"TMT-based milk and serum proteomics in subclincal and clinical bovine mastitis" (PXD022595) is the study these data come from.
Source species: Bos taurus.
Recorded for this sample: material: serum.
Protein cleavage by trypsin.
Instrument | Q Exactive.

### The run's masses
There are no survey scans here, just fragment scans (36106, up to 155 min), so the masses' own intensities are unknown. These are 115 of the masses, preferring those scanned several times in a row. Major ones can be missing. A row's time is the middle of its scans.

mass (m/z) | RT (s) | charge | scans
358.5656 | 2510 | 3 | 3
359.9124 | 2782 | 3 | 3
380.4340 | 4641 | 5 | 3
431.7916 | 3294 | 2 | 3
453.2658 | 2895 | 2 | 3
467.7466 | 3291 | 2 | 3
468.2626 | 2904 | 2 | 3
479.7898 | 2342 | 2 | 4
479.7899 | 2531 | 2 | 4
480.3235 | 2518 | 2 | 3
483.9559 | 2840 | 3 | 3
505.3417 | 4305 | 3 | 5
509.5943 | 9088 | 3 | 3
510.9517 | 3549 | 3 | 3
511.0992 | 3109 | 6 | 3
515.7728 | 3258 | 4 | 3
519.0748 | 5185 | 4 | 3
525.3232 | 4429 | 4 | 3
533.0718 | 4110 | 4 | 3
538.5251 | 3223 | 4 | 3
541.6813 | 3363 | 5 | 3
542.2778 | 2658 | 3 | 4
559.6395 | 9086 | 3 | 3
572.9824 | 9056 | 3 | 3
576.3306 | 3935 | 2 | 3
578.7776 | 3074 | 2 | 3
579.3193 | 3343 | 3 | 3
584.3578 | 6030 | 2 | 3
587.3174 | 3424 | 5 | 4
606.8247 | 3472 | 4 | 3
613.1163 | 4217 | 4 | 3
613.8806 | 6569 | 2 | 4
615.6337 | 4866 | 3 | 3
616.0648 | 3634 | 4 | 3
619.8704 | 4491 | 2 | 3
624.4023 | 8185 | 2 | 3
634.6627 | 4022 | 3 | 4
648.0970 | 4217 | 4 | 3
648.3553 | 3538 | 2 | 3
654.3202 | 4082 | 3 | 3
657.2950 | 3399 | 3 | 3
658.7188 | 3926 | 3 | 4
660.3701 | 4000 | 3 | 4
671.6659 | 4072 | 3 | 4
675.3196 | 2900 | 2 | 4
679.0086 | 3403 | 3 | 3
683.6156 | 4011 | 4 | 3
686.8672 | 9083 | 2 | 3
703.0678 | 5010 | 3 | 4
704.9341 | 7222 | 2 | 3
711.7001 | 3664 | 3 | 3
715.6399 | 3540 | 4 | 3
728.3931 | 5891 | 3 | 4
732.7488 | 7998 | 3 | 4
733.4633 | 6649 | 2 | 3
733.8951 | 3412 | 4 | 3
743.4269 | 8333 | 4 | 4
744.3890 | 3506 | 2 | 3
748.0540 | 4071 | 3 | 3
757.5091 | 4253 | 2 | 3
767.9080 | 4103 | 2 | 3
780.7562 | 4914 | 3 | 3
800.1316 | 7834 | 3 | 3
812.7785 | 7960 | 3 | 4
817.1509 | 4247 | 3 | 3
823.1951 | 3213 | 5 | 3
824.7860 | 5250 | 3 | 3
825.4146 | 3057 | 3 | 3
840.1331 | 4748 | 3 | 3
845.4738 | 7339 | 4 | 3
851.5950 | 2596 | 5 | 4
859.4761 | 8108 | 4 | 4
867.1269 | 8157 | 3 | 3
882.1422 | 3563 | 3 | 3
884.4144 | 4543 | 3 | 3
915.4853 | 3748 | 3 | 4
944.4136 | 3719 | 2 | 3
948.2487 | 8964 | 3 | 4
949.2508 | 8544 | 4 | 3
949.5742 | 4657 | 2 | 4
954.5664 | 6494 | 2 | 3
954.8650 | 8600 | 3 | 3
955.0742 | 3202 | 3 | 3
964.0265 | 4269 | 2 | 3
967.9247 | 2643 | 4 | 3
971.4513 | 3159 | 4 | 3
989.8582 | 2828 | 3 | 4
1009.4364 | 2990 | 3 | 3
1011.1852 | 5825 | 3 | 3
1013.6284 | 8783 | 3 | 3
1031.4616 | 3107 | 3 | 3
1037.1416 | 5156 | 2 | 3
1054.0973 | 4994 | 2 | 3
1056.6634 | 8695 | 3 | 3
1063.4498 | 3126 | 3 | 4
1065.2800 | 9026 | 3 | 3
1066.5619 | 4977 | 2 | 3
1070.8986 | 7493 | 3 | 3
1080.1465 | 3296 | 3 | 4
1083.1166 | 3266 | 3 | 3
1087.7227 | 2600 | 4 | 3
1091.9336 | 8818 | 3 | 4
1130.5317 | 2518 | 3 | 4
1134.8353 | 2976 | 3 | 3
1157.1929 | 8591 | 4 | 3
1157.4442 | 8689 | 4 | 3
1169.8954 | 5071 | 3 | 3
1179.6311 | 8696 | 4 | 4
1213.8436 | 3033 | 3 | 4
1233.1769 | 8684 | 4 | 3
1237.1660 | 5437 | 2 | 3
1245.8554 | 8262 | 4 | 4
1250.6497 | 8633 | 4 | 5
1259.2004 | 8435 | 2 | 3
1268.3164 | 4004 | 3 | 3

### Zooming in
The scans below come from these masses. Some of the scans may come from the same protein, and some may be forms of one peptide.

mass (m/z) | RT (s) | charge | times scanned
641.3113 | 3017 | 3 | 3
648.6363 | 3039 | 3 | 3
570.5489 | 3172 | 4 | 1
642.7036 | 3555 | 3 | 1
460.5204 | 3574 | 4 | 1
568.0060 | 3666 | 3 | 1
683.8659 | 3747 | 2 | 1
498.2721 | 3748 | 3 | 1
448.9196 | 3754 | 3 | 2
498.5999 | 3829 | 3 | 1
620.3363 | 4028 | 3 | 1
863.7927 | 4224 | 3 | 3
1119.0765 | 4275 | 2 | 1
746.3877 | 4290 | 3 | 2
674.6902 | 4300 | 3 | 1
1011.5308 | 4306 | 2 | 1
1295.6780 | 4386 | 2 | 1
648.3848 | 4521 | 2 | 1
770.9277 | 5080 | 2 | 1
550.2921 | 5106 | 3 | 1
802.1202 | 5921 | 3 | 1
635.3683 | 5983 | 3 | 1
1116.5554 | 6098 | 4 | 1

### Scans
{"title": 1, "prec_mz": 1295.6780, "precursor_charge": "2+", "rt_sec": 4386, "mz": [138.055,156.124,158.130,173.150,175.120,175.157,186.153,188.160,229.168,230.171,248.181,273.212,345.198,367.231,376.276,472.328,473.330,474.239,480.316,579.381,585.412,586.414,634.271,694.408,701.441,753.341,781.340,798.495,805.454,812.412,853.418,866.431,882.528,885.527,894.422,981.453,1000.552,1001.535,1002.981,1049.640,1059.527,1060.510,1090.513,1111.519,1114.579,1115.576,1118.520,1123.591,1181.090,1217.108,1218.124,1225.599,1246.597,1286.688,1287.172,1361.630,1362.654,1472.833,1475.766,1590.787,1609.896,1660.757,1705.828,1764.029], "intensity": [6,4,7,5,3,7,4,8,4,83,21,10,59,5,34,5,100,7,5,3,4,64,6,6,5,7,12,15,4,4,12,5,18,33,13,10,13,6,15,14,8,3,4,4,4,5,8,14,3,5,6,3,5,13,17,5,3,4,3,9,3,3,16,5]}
Ranked matches:
1. (tmt)-N(deam)EC(cam)FLSHK(tmt)DDSPDLPK(tmt) (very high, 99%)
From: Albumin (ALB, P02769)
Peak labels:
376.276	y1
473.330	y2
586.414	y3
701.441	y4
798.495	y5
885.527	y6
1000.552	y7
1115.576	y8
1472.833	y9
1609.896	y10
805.454	y10 2+
1123.591	y15 2+
345.198	b1
474.239	b2
634.271	b3
781.340	b4
894.422	b5
981.453	b6
1118.520	b7
1475.766	b8
1590.787	b9
1705.828	b10
853.418	b10 2+
1002.981	b13 2+
1059.527	b14 2+
1114.579	y15-H2O 2+
753.341	a4
866.431	a5
1287.172	precursor-NH3 2+
230.171	tag ion

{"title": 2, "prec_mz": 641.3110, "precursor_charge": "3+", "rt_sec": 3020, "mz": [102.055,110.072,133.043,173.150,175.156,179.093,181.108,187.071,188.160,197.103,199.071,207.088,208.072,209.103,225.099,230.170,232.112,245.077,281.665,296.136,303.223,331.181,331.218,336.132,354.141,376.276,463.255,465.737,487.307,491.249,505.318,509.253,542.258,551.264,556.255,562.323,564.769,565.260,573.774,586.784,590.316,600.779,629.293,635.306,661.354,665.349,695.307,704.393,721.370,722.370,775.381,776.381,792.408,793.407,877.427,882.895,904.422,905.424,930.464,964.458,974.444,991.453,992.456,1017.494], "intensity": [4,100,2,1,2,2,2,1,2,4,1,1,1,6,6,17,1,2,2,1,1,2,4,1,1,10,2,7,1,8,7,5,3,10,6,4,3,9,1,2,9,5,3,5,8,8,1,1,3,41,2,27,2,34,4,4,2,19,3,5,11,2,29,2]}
Ranked matches:
1. (tmt)-TC(cam)VADESHAGC(cam)EK(tmt) (very high, 99%)
From: Albumin (ALB, P02769)
Peak labels:
376.276	y1
505.318	y2
665.349	y3
722.370	y4
793.407	y5
930.464	y6
465.737	y6 2+
1017.494	y7
509.253	y7 2+
573.774	y8 2+
331.218	b1
491.249	b2
590.316	b3
661.354	b4
776.381	b5
905.424	b6
992.456	b7
565.260	b8 2+
600.779	b9 2+
629.293	b10 2+
487.307	y2-H2O
564.769	y8-H2O 2+
974.444	b7-H2O
556.255	b8-H2O 2+
303.223	a1
463.255	a2
562.323	a3
877.427	a6
964.458	a7
635.306	precursor-H2O 3+
181.108	HA-CO internal
187.071	AD internal
197.103	SH-CO internal
207.088	SH-H2O internal
209.103	HA internal
225.099	SH internal
245.077	DE internal
296.136	SHA internal
336.132	ESH-H2O internal
354.141	ESH internal
102.055	imm. E
110.072	imm. H
133.043	imm. C(cam)
230.170	tag ion

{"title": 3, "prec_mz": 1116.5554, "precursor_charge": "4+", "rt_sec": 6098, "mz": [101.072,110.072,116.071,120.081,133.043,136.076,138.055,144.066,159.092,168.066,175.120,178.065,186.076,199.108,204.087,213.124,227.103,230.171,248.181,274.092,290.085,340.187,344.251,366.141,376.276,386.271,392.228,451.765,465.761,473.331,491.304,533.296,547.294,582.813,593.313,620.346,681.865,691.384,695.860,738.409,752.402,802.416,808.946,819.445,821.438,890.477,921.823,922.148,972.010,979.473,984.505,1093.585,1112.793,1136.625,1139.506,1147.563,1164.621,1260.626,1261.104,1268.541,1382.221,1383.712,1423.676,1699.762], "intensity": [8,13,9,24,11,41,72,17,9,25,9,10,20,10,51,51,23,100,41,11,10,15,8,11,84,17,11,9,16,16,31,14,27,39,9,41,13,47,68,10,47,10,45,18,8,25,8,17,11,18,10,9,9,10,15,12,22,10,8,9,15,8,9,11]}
Ranked matches:
1. (tmt)-RHPYFYAPELLYYANK(tmt)YN(deam)GVFQEC(cam)C(cam)QAEDK(tmt) at M+1 (moderate, 80%)
2. (tmt)-RHPYFYAPELLYYAN(deam)K(tmt)YNGVFQEC(cam)C(cam)QAEDK(tmt) at M+1 (very low, 5%)
From: Albumin (ALB, P02769)
Peak labels (top candidate):
376.276	y1
491.304	y2
620.346	y3
691.384	y4
819.445	y5
979.473	y6
1139.506	y7
1268.541	y8
1699.762	y12
1423.676	y19 2+
386.271	b1
392.228	b4 2+
465.761	b5 2+
1093.585	b6
547.294	b6 2+
1164.621	b7
582.813	b7 2+
695.860	b9 2+
752.402	b10 2+
808.946	b11 2+
890.477	b12 2+
972.010	b13 2+
1382.221	b18 2+
921.823	b18 3+
802.416	y5-NH3
1136.625	a7
199.108	PE-CO internal
227.103	PE internal
340.187	PEL internal
101.072	imm. Q
110.072	imm. H
120.081	imm. F
133.043	imm. C(cam)
136.076	imm. Y
230.171	tag ion

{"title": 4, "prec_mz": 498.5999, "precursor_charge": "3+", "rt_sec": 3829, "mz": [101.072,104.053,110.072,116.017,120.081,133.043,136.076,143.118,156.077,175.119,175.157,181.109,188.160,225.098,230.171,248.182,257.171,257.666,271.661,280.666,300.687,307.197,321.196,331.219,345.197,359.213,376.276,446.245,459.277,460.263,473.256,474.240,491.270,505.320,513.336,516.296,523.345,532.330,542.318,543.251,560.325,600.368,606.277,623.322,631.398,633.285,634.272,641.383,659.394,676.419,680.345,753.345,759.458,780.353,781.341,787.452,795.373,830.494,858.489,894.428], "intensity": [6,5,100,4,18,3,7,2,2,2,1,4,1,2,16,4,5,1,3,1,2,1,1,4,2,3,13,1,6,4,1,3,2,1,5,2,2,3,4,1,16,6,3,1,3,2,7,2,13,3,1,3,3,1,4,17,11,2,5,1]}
Compared with scan 1, the neutral mass is about 1096.56 Da lighter. The peaks in common include scan 1's b1, b2, b3, b4, b5 and y1. Moved by the same mass, divided by the ion's charge: that scan's y10 to 513.336 (y2 here), y10 2+ to 257.171 (y2 2+ here).
Ranked matches:
1. (tmt)-N(deam)EC(cam)FLSHK(tmt) (very high, 99%)
From: Albumin (ALB, P02769)
Peak labels:
376.276	y1
513.336	y2
257.171	y2 2+
600.368	y3
300.687	y3 2+
345.197	b1
474.240	b2
634.272	b3
781.341	b4
894.428	b5
446.245	a2
606.277	a3
753.345	a4
225.098	SH internal
110.072	imm. H
120.081	imm. F
133.043	imm. C(cam)
230.171	tag ion

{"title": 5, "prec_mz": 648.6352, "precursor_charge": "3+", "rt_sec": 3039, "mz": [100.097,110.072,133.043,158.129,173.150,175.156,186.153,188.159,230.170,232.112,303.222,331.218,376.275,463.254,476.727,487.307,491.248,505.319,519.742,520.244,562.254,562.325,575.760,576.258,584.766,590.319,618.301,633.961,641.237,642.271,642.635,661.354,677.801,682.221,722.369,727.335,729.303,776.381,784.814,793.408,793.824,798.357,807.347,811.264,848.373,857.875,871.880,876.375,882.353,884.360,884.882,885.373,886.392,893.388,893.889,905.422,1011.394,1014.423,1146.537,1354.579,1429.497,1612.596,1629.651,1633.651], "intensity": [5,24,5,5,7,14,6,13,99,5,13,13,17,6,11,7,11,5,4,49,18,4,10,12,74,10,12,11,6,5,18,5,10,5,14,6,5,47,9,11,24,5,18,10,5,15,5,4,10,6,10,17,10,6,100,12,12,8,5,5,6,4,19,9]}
Ranked matches: unknown

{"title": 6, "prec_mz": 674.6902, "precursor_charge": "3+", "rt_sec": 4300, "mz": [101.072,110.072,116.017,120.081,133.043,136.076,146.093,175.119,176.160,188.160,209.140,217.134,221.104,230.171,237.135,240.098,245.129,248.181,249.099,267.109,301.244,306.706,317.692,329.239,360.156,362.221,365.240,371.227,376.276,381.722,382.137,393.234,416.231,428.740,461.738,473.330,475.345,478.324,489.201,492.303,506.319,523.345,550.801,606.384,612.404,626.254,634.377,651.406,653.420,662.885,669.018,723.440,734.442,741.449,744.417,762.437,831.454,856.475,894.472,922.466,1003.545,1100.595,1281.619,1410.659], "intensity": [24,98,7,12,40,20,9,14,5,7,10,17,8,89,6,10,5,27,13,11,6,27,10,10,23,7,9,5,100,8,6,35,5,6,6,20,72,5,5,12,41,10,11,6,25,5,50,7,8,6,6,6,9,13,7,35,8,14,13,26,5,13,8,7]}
Ranked matches:
1. (tmt)-YLQQC(cam)PFDEHVK(tmt) (very high, 99%)
From: Albumin (ALB, P02769)
Peak labels:
376.276	y1
475.345	y2
612.404	y3
306.706	y3 2+
741.449	y4
371.227	y4 2+
856.475	y5
428.740	y5 2+
1003.545	y6
1100.595	y7
550.801	y7 2+
393.234	b1
506.319	b2
634.377	b3
762.437	b4
922.466	b5
1281.619	b8
1410.659	b9
723.440	y4-H2O
362.221	y4-H2O 2+
365.240	a1
478.324	a2
606.384	a3
734.442	a4
894.472	a5
669.018	precursor-NH3 3+
209.140	HV-CO internal
217.134	PF-CO internal
237.135	HV internal
245.129	PF internal
249.099	EH-H2O internal
267.109	EH internal
360.156	PFD internal
382.137	DEH internal
489.201	PFDE internal
626.254	PFDEH internal
101.072	imm. Q
110.072	imm. H
120.081	imm. F
133.043	imm. C(cam)
136.076	imm. Y
230.171	tag ion

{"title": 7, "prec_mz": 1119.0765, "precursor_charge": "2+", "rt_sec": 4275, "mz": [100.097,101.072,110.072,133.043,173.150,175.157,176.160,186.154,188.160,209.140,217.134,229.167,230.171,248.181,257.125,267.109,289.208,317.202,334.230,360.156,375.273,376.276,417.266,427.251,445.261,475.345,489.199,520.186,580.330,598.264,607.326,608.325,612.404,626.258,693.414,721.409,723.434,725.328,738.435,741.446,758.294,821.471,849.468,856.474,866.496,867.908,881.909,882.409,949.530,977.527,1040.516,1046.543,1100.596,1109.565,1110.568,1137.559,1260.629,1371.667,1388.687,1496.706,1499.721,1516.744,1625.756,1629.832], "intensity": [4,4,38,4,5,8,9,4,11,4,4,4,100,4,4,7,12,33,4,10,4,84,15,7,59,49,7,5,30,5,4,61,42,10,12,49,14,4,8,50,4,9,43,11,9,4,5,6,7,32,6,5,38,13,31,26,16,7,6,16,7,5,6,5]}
Relative to scan 6, the neutral mass is about 215.09 Da heavier. Shared peaks include scan 6's y1, y2, y3, y4, y5 and y7. Moved by the same mass: that scan's b1 to 608.325 (b3 here), b2 to 721.409 (b4 here), b3 to 849.468 (b5 here), b4 to 977.527 (b6 here), b5 to 1137.559 (b7 here).
Ranked matches:
1. (tmt)-SQYLQQC(cam)PFDEHVK(tmt) (very high, 99%)
From: Albumin (ALB, P02769)
Peak labels:
376.276	y1
475.345	y2
612.404	y3
741.446	y4
856.474	y5
1100.596	y7
1260.629	y8
1388.687	y9
1516.744	y10
1629.832	y11
317.202	b1
445.261	b2
608.325	b3
721.409	b4
849.468	b5
977.527	b6
1137.559	b7
1496.706	b10
1625.756	b11
881.909	b12 2+
723.434	y4-H2O
1371.667	y9-NH3
1499.721	y10-NH3
427.251	b2-H2O
289.208	a1
417.266	a2
580.330	a3
693.414	a4
821.471	a5
949.530	a6
1109.565	a7
1110.568	precursor-NH3 2+
257.125	QQ internal
267.109	EH internal
360.156	PFD internal
489.199	PFDE internal
520.186	C(cam)PFD internal
626.258	PFDEH internal
725.328	PFDEHV internal
101.072	imm. Q
110.072	imm. H
133.043	imm. C(cam)
230.171	tag ion
882.409	b12 2+ isotope

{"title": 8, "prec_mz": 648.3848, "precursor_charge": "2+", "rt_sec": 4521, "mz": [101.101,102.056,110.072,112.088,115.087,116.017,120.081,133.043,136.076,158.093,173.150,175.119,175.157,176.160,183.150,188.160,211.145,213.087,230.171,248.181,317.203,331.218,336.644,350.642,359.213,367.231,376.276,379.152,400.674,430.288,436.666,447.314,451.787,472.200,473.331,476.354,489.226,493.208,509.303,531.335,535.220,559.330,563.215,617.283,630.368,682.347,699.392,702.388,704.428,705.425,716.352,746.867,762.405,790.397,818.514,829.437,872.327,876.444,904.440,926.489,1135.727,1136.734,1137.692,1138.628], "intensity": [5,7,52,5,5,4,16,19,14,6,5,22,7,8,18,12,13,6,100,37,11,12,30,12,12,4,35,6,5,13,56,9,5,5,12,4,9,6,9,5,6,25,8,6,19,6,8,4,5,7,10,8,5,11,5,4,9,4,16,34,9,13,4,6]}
Ranked matches:
1. (tmt)-ELTEFAK(tmt) (high, 90%)
From: Albumin (ALB, P02769)
Peak labels:
376.276	y1
447.314	y2
359.213	b1
702.388	b4
430.288	y2-NH3
705.425	y4-H2O
331.218	a1
102.056	imm. E
120.081	imm. F
230.171	tag ion

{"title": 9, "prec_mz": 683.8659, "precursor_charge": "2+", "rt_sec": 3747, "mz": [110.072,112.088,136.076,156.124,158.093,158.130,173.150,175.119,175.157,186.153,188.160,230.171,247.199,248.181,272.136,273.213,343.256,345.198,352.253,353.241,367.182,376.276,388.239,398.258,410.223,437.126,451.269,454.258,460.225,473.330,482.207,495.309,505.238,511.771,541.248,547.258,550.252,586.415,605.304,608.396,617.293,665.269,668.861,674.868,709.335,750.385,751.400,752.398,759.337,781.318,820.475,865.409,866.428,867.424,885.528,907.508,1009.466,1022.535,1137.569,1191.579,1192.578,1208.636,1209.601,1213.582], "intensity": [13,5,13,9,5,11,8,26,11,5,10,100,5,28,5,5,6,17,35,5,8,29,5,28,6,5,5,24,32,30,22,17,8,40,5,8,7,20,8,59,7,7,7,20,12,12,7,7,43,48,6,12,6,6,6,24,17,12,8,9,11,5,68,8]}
Ranked matches: unknown

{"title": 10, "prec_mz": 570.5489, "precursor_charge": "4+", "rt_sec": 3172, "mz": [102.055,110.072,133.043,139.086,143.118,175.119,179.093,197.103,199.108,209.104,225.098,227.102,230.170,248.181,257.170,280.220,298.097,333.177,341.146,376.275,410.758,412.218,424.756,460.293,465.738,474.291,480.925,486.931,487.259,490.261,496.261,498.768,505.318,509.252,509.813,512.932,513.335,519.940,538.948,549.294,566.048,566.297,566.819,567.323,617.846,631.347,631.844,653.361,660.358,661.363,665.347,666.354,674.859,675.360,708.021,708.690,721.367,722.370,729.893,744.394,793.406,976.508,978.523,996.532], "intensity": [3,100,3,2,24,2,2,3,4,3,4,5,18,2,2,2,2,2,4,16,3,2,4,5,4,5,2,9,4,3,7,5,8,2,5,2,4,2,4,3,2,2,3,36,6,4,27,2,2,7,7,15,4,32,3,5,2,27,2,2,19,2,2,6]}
Against scan 2, the neutral mass is about 357.26 Da heavier. The peaks in common include that scan's y1, y2, y3, y4, y5, y6 2+ and y7 2+.
Ranked matches:
1. (tmt)-K(tmt)TC(cam)VADESHAGC(cam)EK(tmt) (very high, 99%)
From: Albumin (ALB, P02769)
Peak labels:
376.275	y1
505.318	y2
665.347	y3
333.177	y3 2+
722.370	y4
793.406	y5
465.738	y6 2+
509.252	y7 2+
424.756	b3 2+
474.291	b4 2+
509.813	b5 2+
567.323	b6 2+
631.844	b7 2+
675.360	b8 2+
496.261	b9 3+
519.940	b10 3+
538.948	b11 3+
666.354	b8-H2O 2+
566.048	precursor-H2O 4+
566.297	precursor-NH3 4+
197.103	SH-CO internal
209.104	HA internal
225.098	SH internal
102.055	imm. E
110.072	imm. H
133.043	imm. C(cam)
230.170	tag ion

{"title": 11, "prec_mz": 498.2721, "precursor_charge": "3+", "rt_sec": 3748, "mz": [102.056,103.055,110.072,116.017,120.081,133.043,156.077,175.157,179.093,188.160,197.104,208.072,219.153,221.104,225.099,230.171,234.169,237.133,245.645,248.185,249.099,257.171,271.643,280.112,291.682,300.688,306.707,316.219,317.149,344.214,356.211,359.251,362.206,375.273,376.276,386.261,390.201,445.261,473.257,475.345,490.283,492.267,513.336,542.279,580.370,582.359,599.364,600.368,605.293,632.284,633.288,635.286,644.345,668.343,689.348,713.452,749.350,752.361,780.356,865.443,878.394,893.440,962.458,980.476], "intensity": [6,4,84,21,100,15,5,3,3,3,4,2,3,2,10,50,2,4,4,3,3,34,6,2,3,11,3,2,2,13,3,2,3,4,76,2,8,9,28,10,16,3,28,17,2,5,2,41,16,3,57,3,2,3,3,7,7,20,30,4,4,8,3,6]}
Compared with scan 4, the neutral mass is about 0.98 Da lighter. Recurring here: that scan's y1, y2, y2 2+, y3 and y3 2+. Moved by the same mass: that scan's b1 to 344.214, b2 to 473.257, b3 to 633.288, b4 to 780.356, b5 to 893.440.
Ranked matches:
1. (tmt)-NEC(cam)FLSHK(tmt) (very high, 99%)
From: Albumin (ALB, P02769)
Peak labels:
376.276	y1
513.336	y2
257.171	y2 2+
600.368	y3
300.688	y3 2+
713.452	y4
344.214	b1
473.257	b2
633.288	b3
780.356	b4
893.440	b5
980.476	b6
359.251	y1-NH3
582.359	y3-H2O
291.682	y3-H2O 2+
962.458	b6-H2O
316.219	a1
445.261	a2
605.293	a3
752.361	a4
865.443	a5
492.267	precursor-H2O 3+
197.104	SH-CO internal
225.099	SH internal
102.056	imm. E
110.072	imm. H
120.081	imm. F
133.043	imm. C(cam)
230.171	tag ion

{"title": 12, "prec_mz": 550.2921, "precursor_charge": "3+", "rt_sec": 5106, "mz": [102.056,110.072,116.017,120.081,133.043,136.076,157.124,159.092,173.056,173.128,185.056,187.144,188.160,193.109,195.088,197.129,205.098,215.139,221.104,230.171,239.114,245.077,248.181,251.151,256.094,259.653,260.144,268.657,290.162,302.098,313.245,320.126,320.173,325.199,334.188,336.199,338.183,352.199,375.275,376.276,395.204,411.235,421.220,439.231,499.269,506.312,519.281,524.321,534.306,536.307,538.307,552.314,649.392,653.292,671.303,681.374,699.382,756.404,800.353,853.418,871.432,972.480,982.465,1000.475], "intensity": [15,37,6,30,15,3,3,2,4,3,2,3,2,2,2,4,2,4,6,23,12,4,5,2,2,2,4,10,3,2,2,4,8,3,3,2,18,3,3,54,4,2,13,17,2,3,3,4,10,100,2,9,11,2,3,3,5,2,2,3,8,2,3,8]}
Ranked matches:
1. SLHTLFGDELC(cam)K(tmt) (very high, 99%)
From: Albumin (ALB, P02769)
Peak labels:
376.276	y1
536.307	y2
268.657	y2 2+
649.392	y3
325.199	y3 2+
338.183	b3
439.231	b4
552.314	b5
699.382	b6
756.404	b7
871.432	b8
1000.475	b9
519.281	y2-NH3
260.144	y2-NH3 2+
320.173	b3-H2O
421.220	b4-H2O
534.306	b5-H2O
681.374	b6-H2O
853.418	b8-H2O
982.465	b9-H2O
173.128	a2
411.235	a4
524.321	a5
972.480	a9
173.056	GD internal
187.144	TL-CO internal
197.129	TL-H2O internal
205.098	FG internal
215.139	TL internal
221.104	HT-H2O internal
239.114	HT internal
245.077	DE internal
251.151	LH internal
302.098	GDE internal
320.126	FGD internal
334.188	LHT-H2O internal
352.199	LHT internal
499.269	HTLF internal
102.056	imm. E
110.072	imm. H
120.081	imm. F
133.043	imm. C(cam)
230.171	tag ion

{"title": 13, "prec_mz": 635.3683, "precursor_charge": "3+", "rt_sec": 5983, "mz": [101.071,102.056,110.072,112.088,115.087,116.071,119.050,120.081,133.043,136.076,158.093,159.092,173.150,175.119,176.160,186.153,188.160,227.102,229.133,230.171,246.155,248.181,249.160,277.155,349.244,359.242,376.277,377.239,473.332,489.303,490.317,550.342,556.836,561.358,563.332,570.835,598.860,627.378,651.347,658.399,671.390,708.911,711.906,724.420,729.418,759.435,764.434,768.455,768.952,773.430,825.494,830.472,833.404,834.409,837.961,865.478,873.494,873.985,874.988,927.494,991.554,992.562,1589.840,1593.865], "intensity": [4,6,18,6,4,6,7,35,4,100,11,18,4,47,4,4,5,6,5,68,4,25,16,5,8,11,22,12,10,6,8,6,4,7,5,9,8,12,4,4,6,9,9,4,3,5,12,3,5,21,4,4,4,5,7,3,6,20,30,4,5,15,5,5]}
Ranked matches:
1. (tmt)-FWGK(tmt)YLYEIAR (very high, 99%)
From: Albumin (ALB, P02769)
Peak labels:
175.119	y1
246.155	y2
359.242	y3
651.347	y5
764.434	y6
927.494	y7
671.390	y9 2+
377.239	b1
489.303	b4 2+
570.835	b5 2+
627.378	b6 2+
708.911	b7 2+
773.430	b8 2+
158.093	y1-NH3
229.133	y2-NH3
349.244	a1
249.160	YL-CO internal
277.155	YL internal
102.056	imm. E
112.088	imm. R-NH3
120.081	imm. F
136.076	imm. Y
159.092	imm. W
230.171	tag ion

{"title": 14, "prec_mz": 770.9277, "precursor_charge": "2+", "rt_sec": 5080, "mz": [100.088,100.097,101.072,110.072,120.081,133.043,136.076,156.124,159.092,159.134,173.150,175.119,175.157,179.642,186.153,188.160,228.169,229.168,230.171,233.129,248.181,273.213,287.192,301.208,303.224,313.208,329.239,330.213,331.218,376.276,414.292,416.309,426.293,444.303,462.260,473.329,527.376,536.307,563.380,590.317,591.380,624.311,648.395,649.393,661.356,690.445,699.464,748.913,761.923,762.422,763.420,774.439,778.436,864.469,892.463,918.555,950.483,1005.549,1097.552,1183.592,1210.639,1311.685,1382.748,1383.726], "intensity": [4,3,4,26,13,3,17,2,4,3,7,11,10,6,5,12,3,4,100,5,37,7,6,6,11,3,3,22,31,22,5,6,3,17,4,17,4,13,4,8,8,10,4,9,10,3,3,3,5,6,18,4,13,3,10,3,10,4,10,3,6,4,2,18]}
Relative to scan 12, the neutral mass is about 108.01 Da lighter. Shared peaks include that scan's y1, y2 and y3. Moved by the same mass: scan 12's b4 to 331.218 (b1 here), b5 to 444.303 (b2 here), b7 to 648.395 (b4 here), b8 to 763.420 (b5 here), b9 to 892.463 (b6 here).
Ranked matches:
1. (tmt)-TLFGDELC(cam)K(tmt) (very high, 99%)
From: Albumin (ALB, P02769)
Peak labels:
376.276	y1
536.307	y2
649.393	y3
778.436	y4
950.483	y6
1097.552	y7
1210.639	y8
331.218	b1
444.303	b2
648.395	b4
763.420	b5
892.463	b6
1005.549	b7
426.293	b2-H2O
303.224	a1
416.309	a2
563.380	a3
864.469	a6
761.923	precursor-H2O 2+
120.081	imm. F
133.043	imm. C(cam)
230.171	tag ion
762.422	precursor-H2O 2+ isotope

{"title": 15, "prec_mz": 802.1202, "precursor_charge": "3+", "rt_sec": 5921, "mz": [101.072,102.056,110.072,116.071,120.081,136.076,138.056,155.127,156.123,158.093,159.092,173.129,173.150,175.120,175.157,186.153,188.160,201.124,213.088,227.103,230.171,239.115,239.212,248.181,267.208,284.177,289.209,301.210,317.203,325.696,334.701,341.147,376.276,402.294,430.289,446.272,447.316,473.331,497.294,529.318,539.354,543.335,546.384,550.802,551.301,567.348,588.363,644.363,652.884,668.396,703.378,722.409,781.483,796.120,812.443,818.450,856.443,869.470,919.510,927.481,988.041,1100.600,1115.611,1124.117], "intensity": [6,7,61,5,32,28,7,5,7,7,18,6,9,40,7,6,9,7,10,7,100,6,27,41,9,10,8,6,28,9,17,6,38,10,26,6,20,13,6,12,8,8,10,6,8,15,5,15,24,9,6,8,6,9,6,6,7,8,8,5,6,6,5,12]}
Ranked matches:
1. (tmt)-SLHTLFGDELC(cam)K(tmt)VASLR (very high, 99%)
From: Albumin (ALB, P02769)
Peak labels:
175.120	y1
446.272	y4
588.363	y8 2+
652.884	y9 2+
812.443	y12 2+
919.510	y14 2+
988.041	y15 2+
317.203	b1
430.289	b2
567.348	b3
284.177	b3 2+
668.396	b4
334.701	b4 2+
781.483	b5
1100.600	b8
550.802	b8 2+
158.093	y1-NH3
325.696	b4-H2O 2+
289.209	a1
402.294	a2
539.354	a3
796.120	precursor-H2O 3+
173.129	SL-CO internal
201.124	SL internal
239.115	HT internal
102.056	imm. E
110.072	imm. H
120.081	imm. F
230.171	tag ion

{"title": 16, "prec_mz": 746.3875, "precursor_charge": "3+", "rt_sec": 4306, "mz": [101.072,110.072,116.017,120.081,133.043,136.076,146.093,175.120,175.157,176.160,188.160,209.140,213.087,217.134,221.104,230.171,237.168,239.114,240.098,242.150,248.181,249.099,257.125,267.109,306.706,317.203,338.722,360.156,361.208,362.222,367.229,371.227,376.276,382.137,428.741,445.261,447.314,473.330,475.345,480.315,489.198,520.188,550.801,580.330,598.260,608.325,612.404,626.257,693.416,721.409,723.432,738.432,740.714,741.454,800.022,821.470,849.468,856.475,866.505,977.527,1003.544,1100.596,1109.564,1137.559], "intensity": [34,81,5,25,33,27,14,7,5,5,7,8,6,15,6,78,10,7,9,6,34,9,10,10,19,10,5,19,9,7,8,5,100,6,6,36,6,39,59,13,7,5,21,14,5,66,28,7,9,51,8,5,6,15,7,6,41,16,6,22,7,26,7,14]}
Same neutral mass as scan 7, at another charge. The peaks in common include that scan's b6, b7, y1, y2, y3, y4, y5 and y7.
Ranked matches:
1. (tmt)-SQYLQQC(cam)PFDEHVK(tmt) (very high, 99%)
From: Albumin (ALB, P02769)
Peak labels:
376.276	y1
475.345	y2
612.404	y3
306.706	y3 2+
741.454	y4
371.227	y4 2+
856.475	y5
428.741	y5 2+
1003.544	y6
1100.596	y7
550.801	y7 2+
317.203	b1
445.261	b2
608.325	b3
721.409	b4
849.468	b5
977.527	b6
1137.559	b7
723.432	y4-H2O
362.222	y4-H2O 2+
580.330	a3
693.416	a4
821.470	a5
1109.564	a7
740.714	precursor-NH3 3+
239.114	EH-CO internal
242.150	LQ internal
249.099	EH-H2O internal
257.125	QQ internal
267.109	EH internal
360.156	PFD internal
382.137	DEH internal
489.198	PFDE internal
520.188	C(cam)PFD internal
626.257	PFDEH internal
101.072	imm. Q
110.072	imm. H
120.081	imm. F
133.043	imm. C(cam)
136.076	imm. Y
230.171	tag ion

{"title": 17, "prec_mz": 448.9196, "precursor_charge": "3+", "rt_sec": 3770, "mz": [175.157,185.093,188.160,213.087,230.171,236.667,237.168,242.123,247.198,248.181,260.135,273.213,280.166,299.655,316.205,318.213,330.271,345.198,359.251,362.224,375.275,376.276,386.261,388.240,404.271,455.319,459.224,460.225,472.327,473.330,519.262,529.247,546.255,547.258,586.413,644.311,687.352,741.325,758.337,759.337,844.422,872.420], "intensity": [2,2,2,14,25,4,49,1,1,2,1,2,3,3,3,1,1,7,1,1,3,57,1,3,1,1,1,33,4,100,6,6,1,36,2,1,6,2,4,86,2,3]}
Compared with scan 1, the neutral mass is about 1245.60 Da lighter. The peaks in common include scan 1's y1, y2 and y3. Shifted by that mass: that scan's b10 to 460.225 (b2 here).
Ranked matches:
1. (tmt)-DDSPDLPK(tmt) (very high, 99%)
From: Albumin (ALB, P02769)
Peak labels:
376.276	y1
473.330	y2
237.168	y2 2+
586.413	y3
345.198	b1
460.225	b2
547.258	b3
644.311	b4
759.337	b5
872.420	b6
359.251	y1-NH3
455.319	y2-H2O
529.247	b3-H2O
741.325	b5-H2O
519.262	a3
844.422	a6
185.093	SP internal
213.087	PD internal
230.171	tag ion

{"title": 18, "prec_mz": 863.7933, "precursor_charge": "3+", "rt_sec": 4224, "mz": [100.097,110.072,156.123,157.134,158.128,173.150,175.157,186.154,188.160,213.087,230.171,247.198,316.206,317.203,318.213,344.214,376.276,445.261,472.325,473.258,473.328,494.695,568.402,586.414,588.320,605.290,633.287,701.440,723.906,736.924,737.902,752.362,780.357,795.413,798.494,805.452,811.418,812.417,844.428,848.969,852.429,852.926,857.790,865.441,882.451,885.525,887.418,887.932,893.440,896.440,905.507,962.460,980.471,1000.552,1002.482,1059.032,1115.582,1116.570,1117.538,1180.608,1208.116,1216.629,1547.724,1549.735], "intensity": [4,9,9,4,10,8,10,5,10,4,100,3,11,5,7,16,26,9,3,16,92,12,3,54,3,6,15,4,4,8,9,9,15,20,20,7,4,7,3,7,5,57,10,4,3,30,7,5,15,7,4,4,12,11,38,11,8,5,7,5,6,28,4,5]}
Compared with scan 1, the neutral mass is about 0.98 Da lighter. Recurring here: that scan's y2, y3, y4, y5, y6, y7, y8 and y10 2+. Moved by the same mass: scan 1's b1 to 344.214, b2 to 473.258, b3 to 633.287, b4 to 780.357, b5 to 893.440.
Ranked matches:
1. (tmt)-NEC(cam)FLSHK(tmt)DDSPDLPK(tmt) (very high, 99%)
From: Albumin (ALB, P02769)
Peak labels:
376.276	y1
473.328	y2
586.414	y3
701.440	y4
798.494	y5
885.525	y6
1000.552	y7
1115.582	y8
736.924	y9 2+
805.452	y10 2+
848.969	y11 2+
905.507	y12 2+
344.214	b1
473.258	b2
633.287	b3
780.357	b4
893.440	b5
980.471	b6
1117.538	b7
737.902	b8 2+
795.413	b9 2+
852.926	b10 2+
896.440	b11 2+
1002.482	b13 2+
1059.032	b14 2+
568.402	y3-H2O
962.460	b6-H2O
887.932	b11-NH3 2+
445.261	a2
605.290	a3
752.362	a4
865.441	a5
857.790	precursor-H2O 3+
213.087	PD internal
588.320	K(tmt)DD internal
110.072	imm. H
230.171	tag ion

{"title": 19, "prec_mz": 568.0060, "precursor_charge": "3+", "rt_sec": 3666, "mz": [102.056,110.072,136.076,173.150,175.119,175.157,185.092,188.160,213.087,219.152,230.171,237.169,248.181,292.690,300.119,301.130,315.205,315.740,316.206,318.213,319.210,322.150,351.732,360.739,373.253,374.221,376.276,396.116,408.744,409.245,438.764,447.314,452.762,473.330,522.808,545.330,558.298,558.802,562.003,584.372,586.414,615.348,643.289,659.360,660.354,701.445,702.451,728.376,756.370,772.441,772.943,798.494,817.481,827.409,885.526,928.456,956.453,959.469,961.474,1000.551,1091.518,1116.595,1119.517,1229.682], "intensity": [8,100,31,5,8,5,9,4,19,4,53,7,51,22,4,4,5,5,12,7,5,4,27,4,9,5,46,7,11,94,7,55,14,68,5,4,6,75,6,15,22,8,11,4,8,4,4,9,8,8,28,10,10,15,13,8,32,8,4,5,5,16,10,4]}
Compared with scan 17, the neutral mass is about 357.26 Da heavier. Shared peaks include scan 17's y1, y2, y2 2+ and y3. Shifted by that mass: scan 17's b1 to 702.451 (b2 here), b2 to 817.481 (b3 here), b5 to 1116.595 (b6 here), b6 to 1229.682 (b7 here).
Ranked matches:
1. (tmt)-K(tmt)DDSPDLPK(tmt) (very high, 99%)
From: Albumin (ALB, P02769)
Peak labels:
376.276	y1
473.330	y2
237.169	y2 2+
586.414	y3
701.445	y4
798.494	y5
885.526	y6
1000.551	y7
558.298	y8 2+
702.451	b2
351.732	b2 2+
817.481	b3
409.245	b3 2+
452.762	b4 2+
1116.595	b6
558.802	b6 2+
1229.682	b7
615.348	b7 2+
562.003	precursor-H2O 3+
185.092	SP internal
213.087	PD internal
300.119	DSP internal
230.171	tag ion

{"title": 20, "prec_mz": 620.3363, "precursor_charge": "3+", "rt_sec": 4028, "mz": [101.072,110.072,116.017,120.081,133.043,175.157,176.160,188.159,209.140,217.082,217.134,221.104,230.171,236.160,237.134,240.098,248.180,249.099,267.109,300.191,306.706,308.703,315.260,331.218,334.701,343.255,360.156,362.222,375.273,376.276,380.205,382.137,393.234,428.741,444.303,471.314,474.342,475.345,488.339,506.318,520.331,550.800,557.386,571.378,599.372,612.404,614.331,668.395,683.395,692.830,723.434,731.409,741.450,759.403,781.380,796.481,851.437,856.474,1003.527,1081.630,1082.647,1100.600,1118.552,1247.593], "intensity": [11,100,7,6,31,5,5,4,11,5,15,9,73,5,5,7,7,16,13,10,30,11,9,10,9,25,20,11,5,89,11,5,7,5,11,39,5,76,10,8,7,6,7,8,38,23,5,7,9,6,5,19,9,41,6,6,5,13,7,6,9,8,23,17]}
Relative to scan 6, the neutral mass is about 163.06 Da lighter. Recurring here: that scan's y2, y3, y3 2+, y4, y5, y5 2+, y7 and y7 2+. Moved by the same mass: that scan's b2 to 343.255 (b1 here), b3 to 471.314 (b2 here), b4 to 599.372 (b3 here), b5 to 759.403 (b4 here), b8 to 1118.552 (b7 here).
Ranked matches:
1. (tmt)-LQQC(cam)PFDEHVK(tmt) (very high, 99%)
From: Albumin (ALB, P02769)
Peak labels:
376.276	y1
475.345	y2
612.404	y3
306.706	y3 2+
741.450	y4
856.474	y5
428.741	y5 2+
1100.600	y7
550.800	y7 2+
343.255	b1
471.314	b2
599.372	b3
759.403	b4
1003.527	b6
1118.552	b7
1247.593	b8
692.830	b9 2+
723.434	y4-H2O
362.222	y4-H2O 2+
315.260	a1
571.378	a3
731.409	a4
614.331	precursor-H2O 3+
209.140	HV-CO internal
237.134	HV internal
249.099	EH-H2O internal
267.109	EH internal
360.156	PFD internal
382.137	DEH internal
101.072	imm. Q
110.072	imm. H
120.081	imm. F
133.043	imm. C(cam)
230.171	tag ion

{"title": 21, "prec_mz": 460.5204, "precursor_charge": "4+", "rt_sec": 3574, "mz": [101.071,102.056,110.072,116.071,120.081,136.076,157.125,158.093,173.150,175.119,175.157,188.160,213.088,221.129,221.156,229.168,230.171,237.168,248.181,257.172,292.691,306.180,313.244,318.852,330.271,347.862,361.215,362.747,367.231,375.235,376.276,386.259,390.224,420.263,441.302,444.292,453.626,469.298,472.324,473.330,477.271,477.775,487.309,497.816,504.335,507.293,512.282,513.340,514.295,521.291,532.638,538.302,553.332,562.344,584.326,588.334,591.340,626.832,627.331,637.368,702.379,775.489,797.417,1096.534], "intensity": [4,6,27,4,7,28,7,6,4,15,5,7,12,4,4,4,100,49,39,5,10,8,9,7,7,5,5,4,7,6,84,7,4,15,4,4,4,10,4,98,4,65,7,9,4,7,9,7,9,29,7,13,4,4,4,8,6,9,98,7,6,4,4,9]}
Compared with scan 19, this peptide measures about 137.06 Da heavier. Recurring here: that scan's y1, y2 and y2 2+. Shifted by that mass, divided by the ion's charge: scan 19's b2 2+ to 420.263 (b3 2+ here), b3 2+ to 477.775 (b4 2+ here), b4 2+ to 521.291 (b5 2+ here), b6 2+ to 627.331 (b7 2+ here).
Ranked matches:
1. (tmt)-HK(tmt)DDSPDLPK(tmt) (very high, 99%)
From: Albumin (ALB, P02769)
Peak labels:
376.276	y1
473.330	y2
237.168	y2 2+
367.231	b1
362.747	b2 2+
420.263	b3 2+
477.775	b4 2+
318.852	b4 3+
521.291	b5 2+
347.862	b5 3+
627.331	b7 2+
512.282	b5-H2O 2+
213.088	PD internal
110.072	imm. H
230.171	tag ion

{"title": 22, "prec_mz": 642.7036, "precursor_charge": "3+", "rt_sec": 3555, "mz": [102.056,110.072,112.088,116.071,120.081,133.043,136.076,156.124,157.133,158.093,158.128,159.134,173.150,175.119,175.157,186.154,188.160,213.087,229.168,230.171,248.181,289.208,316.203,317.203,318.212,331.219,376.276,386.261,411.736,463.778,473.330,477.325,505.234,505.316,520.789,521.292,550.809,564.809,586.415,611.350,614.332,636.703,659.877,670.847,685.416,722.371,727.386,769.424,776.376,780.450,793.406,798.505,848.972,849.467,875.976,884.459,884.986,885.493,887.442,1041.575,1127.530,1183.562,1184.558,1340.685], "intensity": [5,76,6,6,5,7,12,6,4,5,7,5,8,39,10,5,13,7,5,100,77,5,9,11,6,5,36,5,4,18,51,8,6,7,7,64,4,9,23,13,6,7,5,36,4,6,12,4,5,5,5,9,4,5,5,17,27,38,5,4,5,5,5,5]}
Compared with scan 21, the neutral mass is about 87.04 Da heavier. Shared peaks include scan 21's y1 and y2. Shifted by that mass, divided by the ion's charge: scan 21's b3 2+ to 463.778 (b4 2+ here), b4 2+ to 521.292 (b5 2+ here), b5 2+ to 564.809 (b6 2+ here), b7 2+ to 670.847 (b8 2+ here).
Ranked matches:
1. (tmt)-SHK(tmt)DDSPDLPK(tmt) (very high, 99%)
From: Albumin (ALB, P02769)
Peak labels:
376.276	y1
473.330	y2
586.415	y3
317.203	b1
463.778	b4 2+
1041.575	b5
521.292	b5 2+
564.809	b6 2+
1340.685	b8
670.847	b8 2+
727.386	b9 2+
289.208	a1
636.703	precursor-H2O 3+
110.072	imm. H
230.171	tag ion

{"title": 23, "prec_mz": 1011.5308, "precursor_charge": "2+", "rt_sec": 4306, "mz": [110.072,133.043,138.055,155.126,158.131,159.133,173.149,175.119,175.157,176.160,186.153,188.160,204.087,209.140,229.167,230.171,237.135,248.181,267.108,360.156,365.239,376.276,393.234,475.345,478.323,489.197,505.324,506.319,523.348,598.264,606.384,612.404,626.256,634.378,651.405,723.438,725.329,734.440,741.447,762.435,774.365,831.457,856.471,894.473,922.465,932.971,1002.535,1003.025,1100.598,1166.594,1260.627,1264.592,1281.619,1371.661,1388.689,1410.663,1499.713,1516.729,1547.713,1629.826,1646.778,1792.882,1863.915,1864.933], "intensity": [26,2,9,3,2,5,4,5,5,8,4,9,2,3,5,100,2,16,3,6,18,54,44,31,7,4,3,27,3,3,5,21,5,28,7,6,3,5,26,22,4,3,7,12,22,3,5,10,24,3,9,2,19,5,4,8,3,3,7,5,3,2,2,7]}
The same neutral mass as scan 6, in a different charge state and at about the same time. The peaks in common include scan 6's b8, b9, y1, y2, y3, y4, y5 and y7.
Ranked matches:
1. (tmt)-YLQQC(cam)PFDEHVK(tmt) (very high, 99%)
From: Albumin (ALB, P02769)
Peak labels:
376.276	y1
475.345	y2
612.404	y3
741.447	y4
856.471	y5
1100.598	y7
1260.627	y8
1388.689	y9
1516.729	y10
1629.826	y11
393.234	b1
506.319	b2
634.378	b3
762.435	b4
922.465	b5
1166.594	b7
1281.619	b8
1410.663	b9
1547.713	b10
774.365	b10 2+
1646.778	b11
723.438	y4-H2O
1371.661	y9-NH3
1499.713	y10-NH3
1264.592	b8-NH3
365.239	a1
478.323	a2
606.384	a3
734.440	a4
894.473	a5
1002.535	precursor-H2O 2+
1003.025	precursor-NH3 2+
209.140	HV-CO internal
237.135	HV internal
267.108	EH internal
360.156	PFD internal
489.197	PFDE internal
626.256	PFDEH internal
725.329	PFDEHV internal
110.072	imm. H
133.043	imm. C(cam)
230.171	tag ion

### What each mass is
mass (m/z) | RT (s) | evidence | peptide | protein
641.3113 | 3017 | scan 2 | (tmt)-TC(cam)VADESHAGC(cam)EK(tmt) | ALB
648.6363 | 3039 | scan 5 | unassigned | -
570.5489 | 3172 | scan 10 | (tmt)-K(tmt)TC(cam)VADESHAGC(cam)EK(tmt) | ALB
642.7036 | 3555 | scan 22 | (tmt)-SHK(tmt)DDSPDLPK(tmt) | ALB
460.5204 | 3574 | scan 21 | (tmt)-HK(tmt)DDSPDLPK(tmt) | ALB
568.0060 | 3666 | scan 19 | (tmt)-K(tmt)DDSPDLPK(tmt) | ALB
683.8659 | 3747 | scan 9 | unassigned | -
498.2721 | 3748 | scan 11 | (tmt)-NEC(cam)FLSHK(tmt) | ALB
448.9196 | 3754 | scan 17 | (tmt)-DDSPDLPK(tmt) | ALB
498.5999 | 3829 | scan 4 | (tmt)-N(deam)EC(cam)FLSHK(tmt) | ALB
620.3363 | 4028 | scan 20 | (tmt)-LQQC(cam)PFDEHVK(tmt) | ALB
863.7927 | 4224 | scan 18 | (tmt)-NEC(cam)FLSHK(tmt)DDSPDLPK(tmt) | ALB
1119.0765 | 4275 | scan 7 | (tmt)-SQYLQQC(cam)PFDEHVK(tmt) | ALB
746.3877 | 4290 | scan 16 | (tmt)-SQYLQQC(cam)PFDEHVK(tmt) | ALB
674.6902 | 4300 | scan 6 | (tmt)-YLQQC(cam)PFDEHVK(tmt) | ALB
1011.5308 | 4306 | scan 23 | (tmt)-YLQQC(cam)PFDEHVK(tmt) | ALB
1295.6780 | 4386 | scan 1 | (tmt)-N(deam)EC(cam)FLSHK(tmt)DDSPDLPK(tmt) | ALB
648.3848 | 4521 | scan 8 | (tmt)-ELTEFAK(tmt) | ALB
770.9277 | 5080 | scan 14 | (tmt)-TLFGDELC(cam)K(tmt) | ALB
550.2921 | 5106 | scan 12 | SLHTLFGDELC(cam)K(tmt) | ALB
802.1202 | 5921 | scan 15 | (tmt)-SLHTLFGDELC(cam)K(tmt)VASLR | ALB
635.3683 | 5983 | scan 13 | (tmt)-FWGK(tmt)YLYEIAR | ALB
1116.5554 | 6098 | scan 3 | (tmt)-RHPYFYAPELLYYANK(tmt)YN(deam)GVFQEC(cam)C(cam)QAEDK(tmt) at M+1 (uncertain) | ALB

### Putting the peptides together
- Scans 1, 2, 3, 4, 6, 7, 8, 10, 11, 12, 13, 14, 15, 16, 17, 18, 19, 20, 21, 22 and 23: 17 peptides of Albumin (ALB, P02769). These scans cover residues 52-65, 69-105, 123-138 and 157-197 of its 607 residues.